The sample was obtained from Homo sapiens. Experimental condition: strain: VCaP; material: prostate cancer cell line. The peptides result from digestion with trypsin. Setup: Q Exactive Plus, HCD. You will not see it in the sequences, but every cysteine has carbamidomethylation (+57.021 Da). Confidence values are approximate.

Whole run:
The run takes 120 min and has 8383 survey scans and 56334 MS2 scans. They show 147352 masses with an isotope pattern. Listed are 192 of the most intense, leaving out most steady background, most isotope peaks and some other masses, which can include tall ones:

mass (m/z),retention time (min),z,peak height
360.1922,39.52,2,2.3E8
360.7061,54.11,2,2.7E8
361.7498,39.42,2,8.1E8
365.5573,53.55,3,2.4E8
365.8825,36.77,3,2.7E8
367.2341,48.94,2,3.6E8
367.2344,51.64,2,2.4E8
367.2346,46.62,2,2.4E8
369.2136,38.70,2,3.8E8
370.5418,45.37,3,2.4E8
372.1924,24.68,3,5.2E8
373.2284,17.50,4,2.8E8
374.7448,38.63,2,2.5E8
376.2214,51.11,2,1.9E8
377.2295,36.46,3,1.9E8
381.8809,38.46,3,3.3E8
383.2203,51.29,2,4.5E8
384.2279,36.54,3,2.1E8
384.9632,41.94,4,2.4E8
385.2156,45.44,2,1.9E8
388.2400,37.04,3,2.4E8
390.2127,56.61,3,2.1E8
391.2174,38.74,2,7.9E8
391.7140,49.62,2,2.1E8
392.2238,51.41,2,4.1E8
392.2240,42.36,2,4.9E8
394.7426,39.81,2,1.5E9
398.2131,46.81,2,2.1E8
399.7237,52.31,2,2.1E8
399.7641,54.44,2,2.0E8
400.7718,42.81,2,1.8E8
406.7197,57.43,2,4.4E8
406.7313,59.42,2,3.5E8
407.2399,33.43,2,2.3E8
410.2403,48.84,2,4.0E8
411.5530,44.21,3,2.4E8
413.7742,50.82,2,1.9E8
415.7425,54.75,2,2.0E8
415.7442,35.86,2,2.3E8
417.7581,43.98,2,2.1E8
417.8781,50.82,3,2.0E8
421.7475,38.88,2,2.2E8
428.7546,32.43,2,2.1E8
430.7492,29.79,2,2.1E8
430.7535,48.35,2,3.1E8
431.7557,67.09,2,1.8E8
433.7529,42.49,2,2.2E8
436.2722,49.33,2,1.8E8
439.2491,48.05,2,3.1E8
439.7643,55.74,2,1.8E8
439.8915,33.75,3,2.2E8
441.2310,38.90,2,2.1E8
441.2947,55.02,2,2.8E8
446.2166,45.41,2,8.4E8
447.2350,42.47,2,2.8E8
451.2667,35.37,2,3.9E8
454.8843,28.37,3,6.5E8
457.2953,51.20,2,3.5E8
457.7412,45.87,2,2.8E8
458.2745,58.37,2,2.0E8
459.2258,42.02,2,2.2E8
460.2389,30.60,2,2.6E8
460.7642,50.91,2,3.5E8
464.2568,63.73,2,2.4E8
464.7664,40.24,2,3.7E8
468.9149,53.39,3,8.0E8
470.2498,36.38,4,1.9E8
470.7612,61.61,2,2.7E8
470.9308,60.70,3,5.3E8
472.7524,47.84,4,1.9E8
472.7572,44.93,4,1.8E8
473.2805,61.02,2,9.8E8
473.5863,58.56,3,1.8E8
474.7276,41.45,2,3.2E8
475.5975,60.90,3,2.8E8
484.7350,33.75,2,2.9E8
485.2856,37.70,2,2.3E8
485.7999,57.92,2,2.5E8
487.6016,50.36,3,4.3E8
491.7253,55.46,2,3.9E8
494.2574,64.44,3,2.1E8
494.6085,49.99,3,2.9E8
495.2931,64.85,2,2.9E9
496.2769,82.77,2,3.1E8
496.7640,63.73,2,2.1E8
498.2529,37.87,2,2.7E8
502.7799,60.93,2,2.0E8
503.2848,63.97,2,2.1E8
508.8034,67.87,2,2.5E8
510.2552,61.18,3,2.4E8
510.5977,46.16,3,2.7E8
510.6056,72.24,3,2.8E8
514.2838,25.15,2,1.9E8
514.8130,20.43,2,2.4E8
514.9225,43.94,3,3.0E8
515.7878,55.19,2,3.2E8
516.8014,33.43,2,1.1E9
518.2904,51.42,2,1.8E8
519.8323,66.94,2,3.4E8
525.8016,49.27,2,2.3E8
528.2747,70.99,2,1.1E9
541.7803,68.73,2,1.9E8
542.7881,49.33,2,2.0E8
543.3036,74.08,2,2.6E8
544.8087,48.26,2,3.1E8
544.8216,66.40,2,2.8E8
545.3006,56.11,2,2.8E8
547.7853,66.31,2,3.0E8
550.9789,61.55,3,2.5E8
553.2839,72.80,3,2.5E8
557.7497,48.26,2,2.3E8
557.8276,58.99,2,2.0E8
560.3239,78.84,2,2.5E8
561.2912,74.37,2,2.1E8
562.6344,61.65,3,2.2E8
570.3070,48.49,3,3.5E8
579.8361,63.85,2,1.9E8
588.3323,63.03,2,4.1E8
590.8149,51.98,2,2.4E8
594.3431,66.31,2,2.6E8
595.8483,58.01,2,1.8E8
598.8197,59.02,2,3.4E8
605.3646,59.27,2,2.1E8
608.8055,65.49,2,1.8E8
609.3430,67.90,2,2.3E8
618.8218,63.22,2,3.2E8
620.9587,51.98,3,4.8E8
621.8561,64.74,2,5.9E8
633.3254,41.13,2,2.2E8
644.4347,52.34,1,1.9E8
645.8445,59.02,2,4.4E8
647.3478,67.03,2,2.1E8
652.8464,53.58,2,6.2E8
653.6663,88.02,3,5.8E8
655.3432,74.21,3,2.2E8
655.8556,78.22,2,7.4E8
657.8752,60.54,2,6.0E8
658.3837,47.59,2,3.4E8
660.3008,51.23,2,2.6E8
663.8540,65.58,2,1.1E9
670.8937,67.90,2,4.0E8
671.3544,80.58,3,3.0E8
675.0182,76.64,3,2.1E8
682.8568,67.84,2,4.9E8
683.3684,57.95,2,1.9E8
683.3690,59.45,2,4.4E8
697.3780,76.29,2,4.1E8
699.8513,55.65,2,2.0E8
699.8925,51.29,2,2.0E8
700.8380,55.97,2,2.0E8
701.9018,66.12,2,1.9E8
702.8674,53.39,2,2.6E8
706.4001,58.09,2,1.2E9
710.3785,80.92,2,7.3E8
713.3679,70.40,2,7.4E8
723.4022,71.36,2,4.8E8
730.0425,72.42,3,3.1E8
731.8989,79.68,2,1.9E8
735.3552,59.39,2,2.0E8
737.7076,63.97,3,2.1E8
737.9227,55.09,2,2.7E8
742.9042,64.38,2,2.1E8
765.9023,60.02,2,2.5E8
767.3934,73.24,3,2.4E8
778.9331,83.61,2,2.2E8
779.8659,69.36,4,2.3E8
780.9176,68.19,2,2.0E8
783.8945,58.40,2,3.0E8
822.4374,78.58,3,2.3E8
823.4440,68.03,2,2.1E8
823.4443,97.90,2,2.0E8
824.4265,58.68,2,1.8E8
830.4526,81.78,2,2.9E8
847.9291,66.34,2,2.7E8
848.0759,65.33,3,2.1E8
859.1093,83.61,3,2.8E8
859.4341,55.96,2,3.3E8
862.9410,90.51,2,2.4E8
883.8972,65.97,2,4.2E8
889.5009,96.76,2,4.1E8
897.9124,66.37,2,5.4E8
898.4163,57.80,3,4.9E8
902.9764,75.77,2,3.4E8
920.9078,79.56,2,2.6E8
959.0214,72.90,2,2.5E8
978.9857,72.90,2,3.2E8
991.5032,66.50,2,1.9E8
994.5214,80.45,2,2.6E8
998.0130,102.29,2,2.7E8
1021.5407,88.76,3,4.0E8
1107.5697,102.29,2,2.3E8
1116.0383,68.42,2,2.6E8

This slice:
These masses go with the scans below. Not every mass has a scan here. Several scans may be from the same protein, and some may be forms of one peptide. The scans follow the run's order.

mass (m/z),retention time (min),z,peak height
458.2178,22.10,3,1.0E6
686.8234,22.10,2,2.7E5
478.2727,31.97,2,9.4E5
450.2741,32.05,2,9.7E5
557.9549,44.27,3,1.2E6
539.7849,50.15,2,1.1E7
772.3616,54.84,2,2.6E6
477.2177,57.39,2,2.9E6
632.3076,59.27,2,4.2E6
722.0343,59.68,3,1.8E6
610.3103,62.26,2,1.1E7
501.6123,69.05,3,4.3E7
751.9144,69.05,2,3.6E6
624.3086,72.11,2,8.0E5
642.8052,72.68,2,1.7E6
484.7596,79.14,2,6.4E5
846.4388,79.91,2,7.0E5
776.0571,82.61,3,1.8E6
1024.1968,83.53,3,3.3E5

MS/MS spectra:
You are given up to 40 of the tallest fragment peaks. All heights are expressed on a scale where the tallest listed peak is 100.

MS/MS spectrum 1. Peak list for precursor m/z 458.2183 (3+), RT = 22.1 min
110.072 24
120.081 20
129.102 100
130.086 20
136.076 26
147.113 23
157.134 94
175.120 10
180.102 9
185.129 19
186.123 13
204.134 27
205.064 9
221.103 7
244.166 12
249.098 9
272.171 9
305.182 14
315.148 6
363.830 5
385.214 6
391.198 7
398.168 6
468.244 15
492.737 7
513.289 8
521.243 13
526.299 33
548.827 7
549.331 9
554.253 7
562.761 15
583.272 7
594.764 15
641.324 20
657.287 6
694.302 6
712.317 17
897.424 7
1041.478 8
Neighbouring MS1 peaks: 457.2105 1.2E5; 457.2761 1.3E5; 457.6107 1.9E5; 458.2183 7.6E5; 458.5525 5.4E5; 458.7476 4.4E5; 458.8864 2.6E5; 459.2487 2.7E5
Match: AIM[+15.9949]GSGKEDYTGK - 99%
Ion assignments:
147.113: y1
204.134: y2
305.182: y3
468.244: y4
583.272: y5
712.317: y6
897.424: y8
492.737: y9^2+
1041.478: y10
521.243: y10^2+
594.764: y11^2+
185.129: b2
129.102: y1-H2O
130.086: y1-NH3
186.123: y2-H2O
694.302: y6-H2O
562.761: y11-CH4SO^2+
157.134: a2
205.064: internal M[+15.9949]G
136.076: immonium Y

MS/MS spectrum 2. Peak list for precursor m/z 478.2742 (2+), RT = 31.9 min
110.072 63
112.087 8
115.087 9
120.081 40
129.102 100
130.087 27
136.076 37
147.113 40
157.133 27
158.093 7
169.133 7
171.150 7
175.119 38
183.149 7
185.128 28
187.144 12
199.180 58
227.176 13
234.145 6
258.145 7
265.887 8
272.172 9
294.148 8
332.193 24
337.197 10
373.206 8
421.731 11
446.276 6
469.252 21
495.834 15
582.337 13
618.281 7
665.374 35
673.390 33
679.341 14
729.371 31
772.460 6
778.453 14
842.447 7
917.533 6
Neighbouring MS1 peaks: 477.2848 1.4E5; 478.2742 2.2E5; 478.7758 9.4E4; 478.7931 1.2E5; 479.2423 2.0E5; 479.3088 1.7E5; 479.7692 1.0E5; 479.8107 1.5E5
Match: LLM[+15.9949]LHGQK - 99%
Ion assignments:
147.113: y1
332.193: y3
469.252: y4
582.337: y5
729.371: y6
421.731: y7^2+
227.176: b2
129.102: y1-H2O
130.087: y1-NH3
258.145: y2-NH3
665.374: y6-CH4SO
778.453: y7-CH4SO
199.180: a2
446.276: precursor-CH4SO^2+
110.072: immonium H

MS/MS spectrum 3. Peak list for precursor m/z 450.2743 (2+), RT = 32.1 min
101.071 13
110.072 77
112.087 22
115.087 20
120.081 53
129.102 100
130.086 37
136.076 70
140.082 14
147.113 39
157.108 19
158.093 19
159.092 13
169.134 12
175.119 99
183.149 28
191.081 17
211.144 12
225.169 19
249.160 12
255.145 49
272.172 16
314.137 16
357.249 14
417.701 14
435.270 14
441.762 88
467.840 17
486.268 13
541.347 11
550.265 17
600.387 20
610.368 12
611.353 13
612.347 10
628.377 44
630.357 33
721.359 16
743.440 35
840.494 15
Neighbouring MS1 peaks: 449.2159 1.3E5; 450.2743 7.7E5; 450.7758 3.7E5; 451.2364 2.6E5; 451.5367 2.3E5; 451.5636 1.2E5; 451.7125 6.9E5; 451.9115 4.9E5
Match: RISLASPR - 99%
Ion assignments:
175.119: y1
272.172: y2
630.357: y6
743.440: y7
541.347: b5
628.377: b6
157.108: y1-H2O
158.093: y1-NH3
255.145: y2-NH3
612.347: y6-H2O
610.368: b6-H2O
611.353: b6-NH3
600.387: a6
441.762: precursor-NH3^2+
112.087: immonium R-NH3

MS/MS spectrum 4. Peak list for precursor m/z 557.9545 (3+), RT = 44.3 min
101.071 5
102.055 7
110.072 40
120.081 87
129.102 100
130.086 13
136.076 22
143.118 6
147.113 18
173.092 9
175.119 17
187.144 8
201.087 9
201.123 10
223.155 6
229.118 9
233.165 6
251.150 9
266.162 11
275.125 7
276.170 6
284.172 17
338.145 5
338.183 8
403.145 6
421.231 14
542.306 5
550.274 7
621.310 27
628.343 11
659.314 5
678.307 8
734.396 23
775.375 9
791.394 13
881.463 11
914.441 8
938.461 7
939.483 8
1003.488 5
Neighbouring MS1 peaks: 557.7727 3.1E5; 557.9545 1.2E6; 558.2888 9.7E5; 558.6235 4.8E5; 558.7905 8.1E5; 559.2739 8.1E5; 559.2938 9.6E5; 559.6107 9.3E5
Match: FKAESDLFLAEHHK - 99%
Ion assignments:
147.113: y1
284.172: y2
421.231: y3
550.274: y4
621.310: y5
734.396: y6
881.463: y7
276.170: b2
678.307: b6
791.394: b7
938.461: b8
129.102: y1-H2O
130.086: y1-NH3
266.162: y2-H2O
173.092: internal AE-CO
201.087: internal AE
201.123: internal DL-CO
229.118: internal DL
275.125: internal HH
338.145: internal AEH
403.145: internal AESD
102.055: immonium E
110.072: immonium H
120.081: immonium F

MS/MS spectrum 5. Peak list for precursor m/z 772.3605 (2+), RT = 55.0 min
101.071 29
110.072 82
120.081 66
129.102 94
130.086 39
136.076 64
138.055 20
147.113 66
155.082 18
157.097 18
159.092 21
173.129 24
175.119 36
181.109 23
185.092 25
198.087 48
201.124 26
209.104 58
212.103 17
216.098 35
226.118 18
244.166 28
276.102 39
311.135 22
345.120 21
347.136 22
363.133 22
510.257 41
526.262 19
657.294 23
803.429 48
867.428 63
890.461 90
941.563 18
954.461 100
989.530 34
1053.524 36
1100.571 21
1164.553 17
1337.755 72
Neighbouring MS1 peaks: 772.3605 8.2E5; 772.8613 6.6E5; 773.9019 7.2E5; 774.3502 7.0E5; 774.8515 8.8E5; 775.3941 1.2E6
Match: GSAM[+15.9949]QVSPLM[+15.9949]FTDK - 99%
Ion assignments:
147.113: y1
510.257: y4
657.294: y5
867.428: y7
954.461: y8
1053.524: y9
216.098: b3
363.133: b4
129.102: y1-H2O
130.086: y1-NH3
803.429: y7-CH4SO
890.461: y8-CH4SO
989.530: y9-CH4SO
1164.553: y10-NH3
198.087: b3-H2O
345.120: b4-H2O
526.262: b6-CH4SO
347.136: internal AM[+15.9949]Q
101.071: immonium Q
120.081: immonium F

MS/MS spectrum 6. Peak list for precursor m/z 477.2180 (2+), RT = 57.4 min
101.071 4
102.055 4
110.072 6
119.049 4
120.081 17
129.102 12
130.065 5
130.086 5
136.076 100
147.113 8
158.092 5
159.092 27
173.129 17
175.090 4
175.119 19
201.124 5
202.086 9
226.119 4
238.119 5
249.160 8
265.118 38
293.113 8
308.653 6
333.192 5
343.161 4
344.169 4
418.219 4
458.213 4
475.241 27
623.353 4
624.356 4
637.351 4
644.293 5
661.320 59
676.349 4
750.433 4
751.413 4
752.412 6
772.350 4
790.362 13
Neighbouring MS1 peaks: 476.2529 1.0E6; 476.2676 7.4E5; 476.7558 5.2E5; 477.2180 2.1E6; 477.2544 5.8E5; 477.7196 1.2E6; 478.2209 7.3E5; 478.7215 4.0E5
Match: YEWGGWR - 99%
Ion assignments:
175.119: y1
418.219: y3
475.241: y4
661.320: y5
790.362: y6
293.113: b2
158.092: y1-NH3
344.169: y2-NH3
458.213: y4-NH3
644.293: y5-NH3
772.350: y6-H2O
265.118: a2
102.055: immonium E
136.076: immonium Y
159.092: immonium W

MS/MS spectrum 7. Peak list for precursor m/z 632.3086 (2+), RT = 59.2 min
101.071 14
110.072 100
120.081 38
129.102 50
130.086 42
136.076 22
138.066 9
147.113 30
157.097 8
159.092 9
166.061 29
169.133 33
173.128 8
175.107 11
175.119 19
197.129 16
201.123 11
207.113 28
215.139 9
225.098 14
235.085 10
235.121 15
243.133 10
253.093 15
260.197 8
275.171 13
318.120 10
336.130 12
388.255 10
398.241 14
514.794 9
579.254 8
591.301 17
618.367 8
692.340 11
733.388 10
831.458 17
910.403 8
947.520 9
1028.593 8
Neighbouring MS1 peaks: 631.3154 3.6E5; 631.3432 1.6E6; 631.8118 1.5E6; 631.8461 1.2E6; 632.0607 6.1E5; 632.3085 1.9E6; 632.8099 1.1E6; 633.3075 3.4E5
Match: [+27.9949]-HSTLDFM[+15.9949]LGAK - 80%; else HS[+27.9949]TLDFM[+15.9949]LGAK - 5%
The fragments leave the site open.
Ion assignments (first sequence):
147.113: y1
275.171: y3
388.255: y4
166.061: b1
253.093: b2
129.102: y1-H2O
130.086: y1-NH3
201.123: y2-NH3
733.388: y7-CH4SO
947.520: y9-CH4SO
235.085: b2-H2O
336.130: b3-H2O
138.066: a1
225.098: a2
197.129: internal TL-H2O
215.139: internal TL
110.072: immonium H
120.081: immonium F

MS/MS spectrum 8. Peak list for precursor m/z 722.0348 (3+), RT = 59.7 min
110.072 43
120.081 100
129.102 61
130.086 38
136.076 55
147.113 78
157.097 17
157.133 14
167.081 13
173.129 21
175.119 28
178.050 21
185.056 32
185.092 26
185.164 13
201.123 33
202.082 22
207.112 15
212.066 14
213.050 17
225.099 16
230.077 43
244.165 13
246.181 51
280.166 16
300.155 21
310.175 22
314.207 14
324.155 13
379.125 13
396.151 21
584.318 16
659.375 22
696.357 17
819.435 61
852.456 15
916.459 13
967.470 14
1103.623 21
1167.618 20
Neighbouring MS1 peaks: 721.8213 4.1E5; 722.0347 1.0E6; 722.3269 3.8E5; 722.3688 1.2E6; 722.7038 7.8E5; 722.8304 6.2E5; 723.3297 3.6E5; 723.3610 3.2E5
Match: DNPSIFVHSPHALM[+15.9949]LQDVK - 90%
Ion assignments:
147.113: y1
246.181: y2
1167.618: y10
584.318: y10^2+
696.357: y12^2+
819.435: y14^2+
230.077: b2
129.102: y1-H2O
130.086: y1-NH3
1103.623: y10-CH4SO
212.066: b2-H2O
213.050: b2-NH3
396.151: b4-H2O
202.082: a2
157.097: internal PS-CO
167.081: internal PS-H2O
173.129: internal SI-CO
185.092: internal PS
201.123: internal SI
225.099: internal HS
110.072: immonium H
120.081: immonium F

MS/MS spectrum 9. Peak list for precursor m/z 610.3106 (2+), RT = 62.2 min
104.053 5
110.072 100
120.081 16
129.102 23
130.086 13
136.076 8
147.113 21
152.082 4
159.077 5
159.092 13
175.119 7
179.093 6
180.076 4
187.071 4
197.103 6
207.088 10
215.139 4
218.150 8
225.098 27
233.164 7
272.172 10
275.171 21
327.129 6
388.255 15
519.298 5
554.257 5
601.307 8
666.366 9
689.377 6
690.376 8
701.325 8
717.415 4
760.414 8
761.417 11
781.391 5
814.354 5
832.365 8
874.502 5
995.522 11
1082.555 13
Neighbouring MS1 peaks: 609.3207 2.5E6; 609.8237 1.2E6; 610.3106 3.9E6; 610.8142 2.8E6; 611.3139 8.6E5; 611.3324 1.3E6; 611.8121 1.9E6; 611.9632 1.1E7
Match: HSTLDFMLGAK - 99%
Ion assignments:
147.113: y1
218.150: y2
275.171: y3
388.255: y4
519.298: y5
666.366: y6
781.391: y7
995.522: y9
1082.555: y10
225.098: b2
554.257: b5
701.325: b6
832.365: b7
129.102: y1-H2O
130.086: y1-NH3
207.088: b2-H2O
814.354: b7-H2O
197.103: a2
601.307: precursor-H2O^2+
215.139: internal TL
104.053: immonium M
110.072: immonium H
120.081: immonium F

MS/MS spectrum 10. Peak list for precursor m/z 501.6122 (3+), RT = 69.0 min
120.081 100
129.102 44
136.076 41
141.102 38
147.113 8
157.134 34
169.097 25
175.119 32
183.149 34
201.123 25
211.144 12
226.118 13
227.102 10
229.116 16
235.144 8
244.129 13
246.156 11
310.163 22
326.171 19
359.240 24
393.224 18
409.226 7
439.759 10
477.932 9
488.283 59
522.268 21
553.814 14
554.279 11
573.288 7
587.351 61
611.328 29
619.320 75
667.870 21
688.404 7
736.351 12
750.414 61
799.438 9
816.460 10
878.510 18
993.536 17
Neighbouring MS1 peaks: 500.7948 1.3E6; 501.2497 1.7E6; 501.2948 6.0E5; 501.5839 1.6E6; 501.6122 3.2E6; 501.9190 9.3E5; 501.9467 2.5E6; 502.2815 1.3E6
Match: APLDLDKYVEIAR - 99%
Ion assignments:
175.119: y1
246.156: y2
359.240: y3
488.283: y4
587.351: y5
750.414: y6
878.510: y7
439.759: y7^2+
993.536: y8
553.814: y9^2+
611.328: y10^2+
667.870: y11^2+
477.932: y12^3+
169.097: b2
141.102: a2
183.149: internal PL-CO
211.144: internal PL
244.129: internal DK
326.171: internal PLD
554.279: internal PLDLD
136.076: immonium Y
Further peaks fit a co-eluting peptide: SKIEDYFPEFAR [z=3] - y3 393.224, y4 522.268, b5 573.288, y5 619.320, b6 736.351

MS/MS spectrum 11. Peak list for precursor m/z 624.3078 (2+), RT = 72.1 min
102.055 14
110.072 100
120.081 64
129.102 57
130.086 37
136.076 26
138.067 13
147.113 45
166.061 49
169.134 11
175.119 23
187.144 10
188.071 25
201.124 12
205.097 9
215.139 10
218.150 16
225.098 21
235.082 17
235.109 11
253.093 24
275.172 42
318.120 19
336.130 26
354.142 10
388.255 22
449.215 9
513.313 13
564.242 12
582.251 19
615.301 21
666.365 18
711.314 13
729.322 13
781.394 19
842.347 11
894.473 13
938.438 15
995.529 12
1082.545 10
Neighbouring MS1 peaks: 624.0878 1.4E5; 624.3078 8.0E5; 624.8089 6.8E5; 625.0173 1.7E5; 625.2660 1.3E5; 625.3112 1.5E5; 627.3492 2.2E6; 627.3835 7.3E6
Compared with scan 9, this peptide measures about 27.99 Da heavier. Recurring here: scan 9's y1, y2, y3, y4, y6, y7, y9 and y10. Moved by the same mass: that scan's b2 to 253.093, b5 to 582.251, b6 to 729.322.
Match: [+27.9949]-HSTLDFMLGAK - 90%
Ion assignments:
147.113: y1
218.150: y2
275.172: y3
388.255: y4
666.365: y6
781.394: y7
894.473: y8
995.529: y9
1082.545: y10
166.061: b1
253.093: b2
354.142: b3
582.251: b5
729.322: b6
129.102: y1-H2O
130.086: y1-NH3
201.124: y2-NH3
235.082: b2-H2O
336.130: b3-H2O
449.215: b4-H2O
564.242: b5-H2O
711.314: b6-H2O
842.347: b7-H2O
138.067: a1
225.098: a2
615.301: precursor-H2O^2+
187.144: internal TL-CO
215.139: internal TL
110.072: immonium H
120.081: immonium F

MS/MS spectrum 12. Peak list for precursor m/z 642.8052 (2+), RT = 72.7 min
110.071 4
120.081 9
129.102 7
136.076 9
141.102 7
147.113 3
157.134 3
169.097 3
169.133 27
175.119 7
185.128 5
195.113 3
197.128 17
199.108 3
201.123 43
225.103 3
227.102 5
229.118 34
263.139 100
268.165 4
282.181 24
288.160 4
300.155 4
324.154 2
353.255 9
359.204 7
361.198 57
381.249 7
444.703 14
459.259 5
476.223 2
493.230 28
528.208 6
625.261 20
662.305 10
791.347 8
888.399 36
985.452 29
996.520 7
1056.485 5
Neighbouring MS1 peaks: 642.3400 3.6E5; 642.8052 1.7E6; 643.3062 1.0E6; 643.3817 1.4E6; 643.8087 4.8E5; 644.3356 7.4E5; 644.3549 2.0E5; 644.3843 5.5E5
Match: DLAPPEWDWR - 99%
Ion assignments:
175.119: y1
361.198: y2
476.223: y3
662.305: y4
791.347: y5
888.399: y6
444.703: y6^2+
985.452: y7
493.230: y7^2+
1056.485: y8
229.118: b2
300.155: b3
201.123: a2
141.102: internal AP-CO
157.134: internal LA-CO
169.097: internal AP
185.128: internal LA
195.113: internal PP
199.108: internal PE-CO
227.102: internal PE
282.181: internal LAP
324.154: internal PPE
528.208: internal PEWD
625.261: internal PPEWD

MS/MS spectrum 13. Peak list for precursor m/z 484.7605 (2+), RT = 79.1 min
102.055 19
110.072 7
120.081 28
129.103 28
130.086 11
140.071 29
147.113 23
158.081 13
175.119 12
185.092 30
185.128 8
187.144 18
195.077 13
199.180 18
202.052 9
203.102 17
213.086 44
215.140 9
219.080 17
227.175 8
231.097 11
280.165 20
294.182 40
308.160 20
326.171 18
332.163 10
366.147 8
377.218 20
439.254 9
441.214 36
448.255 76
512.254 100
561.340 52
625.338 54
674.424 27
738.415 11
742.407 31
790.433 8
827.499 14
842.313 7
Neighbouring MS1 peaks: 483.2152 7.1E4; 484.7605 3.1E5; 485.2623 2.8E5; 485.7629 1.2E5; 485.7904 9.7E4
Match: ETLLAM[+15.9949]FK - 99%
Ion assignments:
147.113: y1
294.182: y2
441.214: y3
512.254: y4
625.338: y5
738.415: y6
231.097: b2
129.103: y1-H2O
130.086: y1-NH3
377.218: y3-CH4SO
448.255: y4-CH4SO
561.340: y5-CH4SO
674.424: y6-CH4SO
213.086: b2-H2O
326.171: b3-H2O
439.254: b4-H2O
102.055: a1
203.102: a2
185.128: internal LA
187.144: internal TL-CO
199.180: internal LL-CO
215.140: internal TL
219.080: internal AM[+15.9949]
227.175: internal LL
332.163: internal LAM[+15.9949]
366.147: internal AM[+15.9949]F
120.081: immonium F

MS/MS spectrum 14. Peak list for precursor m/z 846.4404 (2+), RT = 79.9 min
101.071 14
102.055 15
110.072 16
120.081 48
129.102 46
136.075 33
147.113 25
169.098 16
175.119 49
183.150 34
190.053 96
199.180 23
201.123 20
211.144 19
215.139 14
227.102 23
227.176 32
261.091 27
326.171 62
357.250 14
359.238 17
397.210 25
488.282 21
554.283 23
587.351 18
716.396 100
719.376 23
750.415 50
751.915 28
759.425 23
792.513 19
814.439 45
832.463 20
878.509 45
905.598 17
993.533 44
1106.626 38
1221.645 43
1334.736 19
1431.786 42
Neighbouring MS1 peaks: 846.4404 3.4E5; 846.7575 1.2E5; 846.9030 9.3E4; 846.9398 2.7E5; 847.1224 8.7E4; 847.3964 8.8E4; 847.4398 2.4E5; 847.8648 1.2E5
Against scan 10, this peptide measures about 189.05 Da heavier. The peaks in common include that scan's y1, y3, y4, y5, y6, y7 and y8.
Match: [+42.0106]-M[+15.9949]APLDLDKYVEIAR - 99%
Ion assignments:
175.119: y1
359.238: y3
488.282: y4
587.351: y5
750.415: y6
878.509: y7
993.533: y8
1106.626: y9
1221.645: y10
1334.736: y11
1431.786: y12
716.396: y12^2+
751.915: y13^2+
190.053: b1
261.091: b2
814.439: precursor-CH4SO^2+
169.098: internal AP
183.150: internal PL-CO
211.144: internal PL
326.171: internal PLD
397.210: internal APLD
554.283: internal PLDLD
102.055: immonium E
136.075: immonium Y

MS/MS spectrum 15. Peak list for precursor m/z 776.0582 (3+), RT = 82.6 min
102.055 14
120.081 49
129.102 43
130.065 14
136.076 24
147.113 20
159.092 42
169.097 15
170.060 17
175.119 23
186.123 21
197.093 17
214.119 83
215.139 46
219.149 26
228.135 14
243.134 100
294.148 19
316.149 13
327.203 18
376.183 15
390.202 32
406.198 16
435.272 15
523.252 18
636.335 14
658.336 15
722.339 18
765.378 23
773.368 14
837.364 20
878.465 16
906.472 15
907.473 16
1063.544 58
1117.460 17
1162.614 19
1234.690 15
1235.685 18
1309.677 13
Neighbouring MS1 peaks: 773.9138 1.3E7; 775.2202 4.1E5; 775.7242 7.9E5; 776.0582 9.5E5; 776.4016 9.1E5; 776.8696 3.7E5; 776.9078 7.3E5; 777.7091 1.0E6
Match: VNLEYLEGKLESLDGEELM[+15.9949]K at M+1 - 90%
Ion assignments:
147.113: y1
294.148: y2
722.339: y6
837.364: y7
214.119: b2
327.203: b3
129.102: y1-H2O
390.202: y3-NH3
658.336: y6-CH4SO
773.368: y7-CH4SO
197.093: b2-NH3
636.335: b11-NH3^2+
186.123: a2
316.149: internal SLD
406.198: internal LEY
102.055: immonium E
136.076: immonium Y

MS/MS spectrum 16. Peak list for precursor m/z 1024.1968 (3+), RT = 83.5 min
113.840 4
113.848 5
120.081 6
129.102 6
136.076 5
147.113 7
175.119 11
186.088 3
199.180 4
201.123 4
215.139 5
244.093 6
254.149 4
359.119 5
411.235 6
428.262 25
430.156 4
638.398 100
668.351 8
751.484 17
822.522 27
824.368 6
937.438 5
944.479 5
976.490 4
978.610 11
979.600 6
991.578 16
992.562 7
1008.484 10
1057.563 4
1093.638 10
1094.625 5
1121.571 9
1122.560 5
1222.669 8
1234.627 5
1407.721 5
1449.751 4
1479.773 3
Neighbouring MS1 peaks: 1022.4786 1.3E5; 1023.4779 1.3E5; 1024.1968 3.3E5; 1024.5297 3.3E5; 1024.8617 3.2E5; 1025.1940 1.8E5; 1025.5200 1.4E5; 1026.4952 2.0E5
Match: KM[+15.9949]TEFGNLALIDQDAGQEDGVAIPLPGVR - 90%
Ion assignments:
175.119: y1
428.262: y4
638.398: y6
751.484: y7
822.522: y8
978.610: y10
1093.638: y11
824.368: b7
937.438: b8
1008.484: b9
1121.571: b10
411.235: y4-NH3
944.479: b9-CH4SO
1057.563: b10-CH4SO
186.088: internal GQ
244.093: internal DQ
254.149: internal PGV
359.119: internal DQD
430.156: internal DQDA
120.081: immonium F

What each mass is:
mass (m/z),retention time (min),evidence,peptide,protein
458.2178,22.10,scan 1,AIM[+15.9949]GSGKEDYTGK,SMS
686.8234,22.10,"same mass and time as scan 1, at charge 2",AIM[+15.9949]GSGKEDYTGK,SMS
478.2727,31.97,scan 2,LLM[+15.9949]LHGQK,PWP2
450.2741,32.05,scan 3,RISLASPR,LRBA
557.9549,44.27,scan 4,FKAESDLFLAEHHK,LRBA
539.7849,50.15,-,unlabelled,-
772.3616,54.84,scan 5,GSAM[+15.9949]QVSPLM[+15.9949]FTDK,LRBA
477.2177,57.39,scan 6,YEWGGWR,LRBA (or a close relative)
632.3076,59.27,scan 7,[+27.9949]-HSTLDFM[+15.9949]LGAK (site uncertain),SMS
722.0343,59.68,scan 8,DNPSIFVHSPHALM[+15.9949]LQDVK,LRBA
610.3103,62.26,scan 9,HSTLDFMLGAK,SMS
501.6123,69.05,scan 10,APLDLDKYVEIAR,PPP6C
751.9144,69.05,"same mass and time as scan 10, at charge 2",APLDLDKYVEIAR,PPP6C
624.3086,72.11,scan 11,[+27.9949]-HSTLDFMLGAK,SMS
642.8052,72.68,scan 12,DLAPPEWDWR,CTSF
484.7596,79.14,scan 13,ETLLAM[+15.9949]FK,TARS1
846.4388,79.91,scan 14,[+42.0106]-M[+15.9949]APLDLDKYVEIAR,PPP6C
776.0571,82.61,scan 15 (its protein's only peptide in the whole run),VNLEYLEGKLESLDGEELM[+15.9949]K at M+1,ARMH3 (rests on one peptide)
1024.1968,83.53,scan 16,KM[+15.9949]TEFGNLALIDQDAGQEDGVAIPLPGVR,PWP2

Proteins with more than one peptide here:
- Scans 1, 7, 9 and 11: 2 peptides of Spermine synthase (SMS, P52788). These scans cover residues 6-16 and 180-192 of its 366 residues.
- Scans 2 and 16: 2 peptides of Periodic tryptophan protein 2 homolog (PWP2, Q15269). These scans cover residues 662-690 and 826-833 of its 919 residues.
- Scans 3, 4, 5, 6 and 8: 5 peptides of Lipopolysaccharide-responsive and beige-like anchor protein (LRBA, P50851). These scans cover residues 392-405, 438-456, 904-910, 2196-2203 and 2490-2503 of its 2863 residues. 1 of the peptides could also come from a close relative.
- Scans 10 and 14: 2 peptides of Serine/threonine-protein phosphatase 6 catalytic subunit (PPP6C, O00743). These scans cover residues 1-14 of its 305 residues.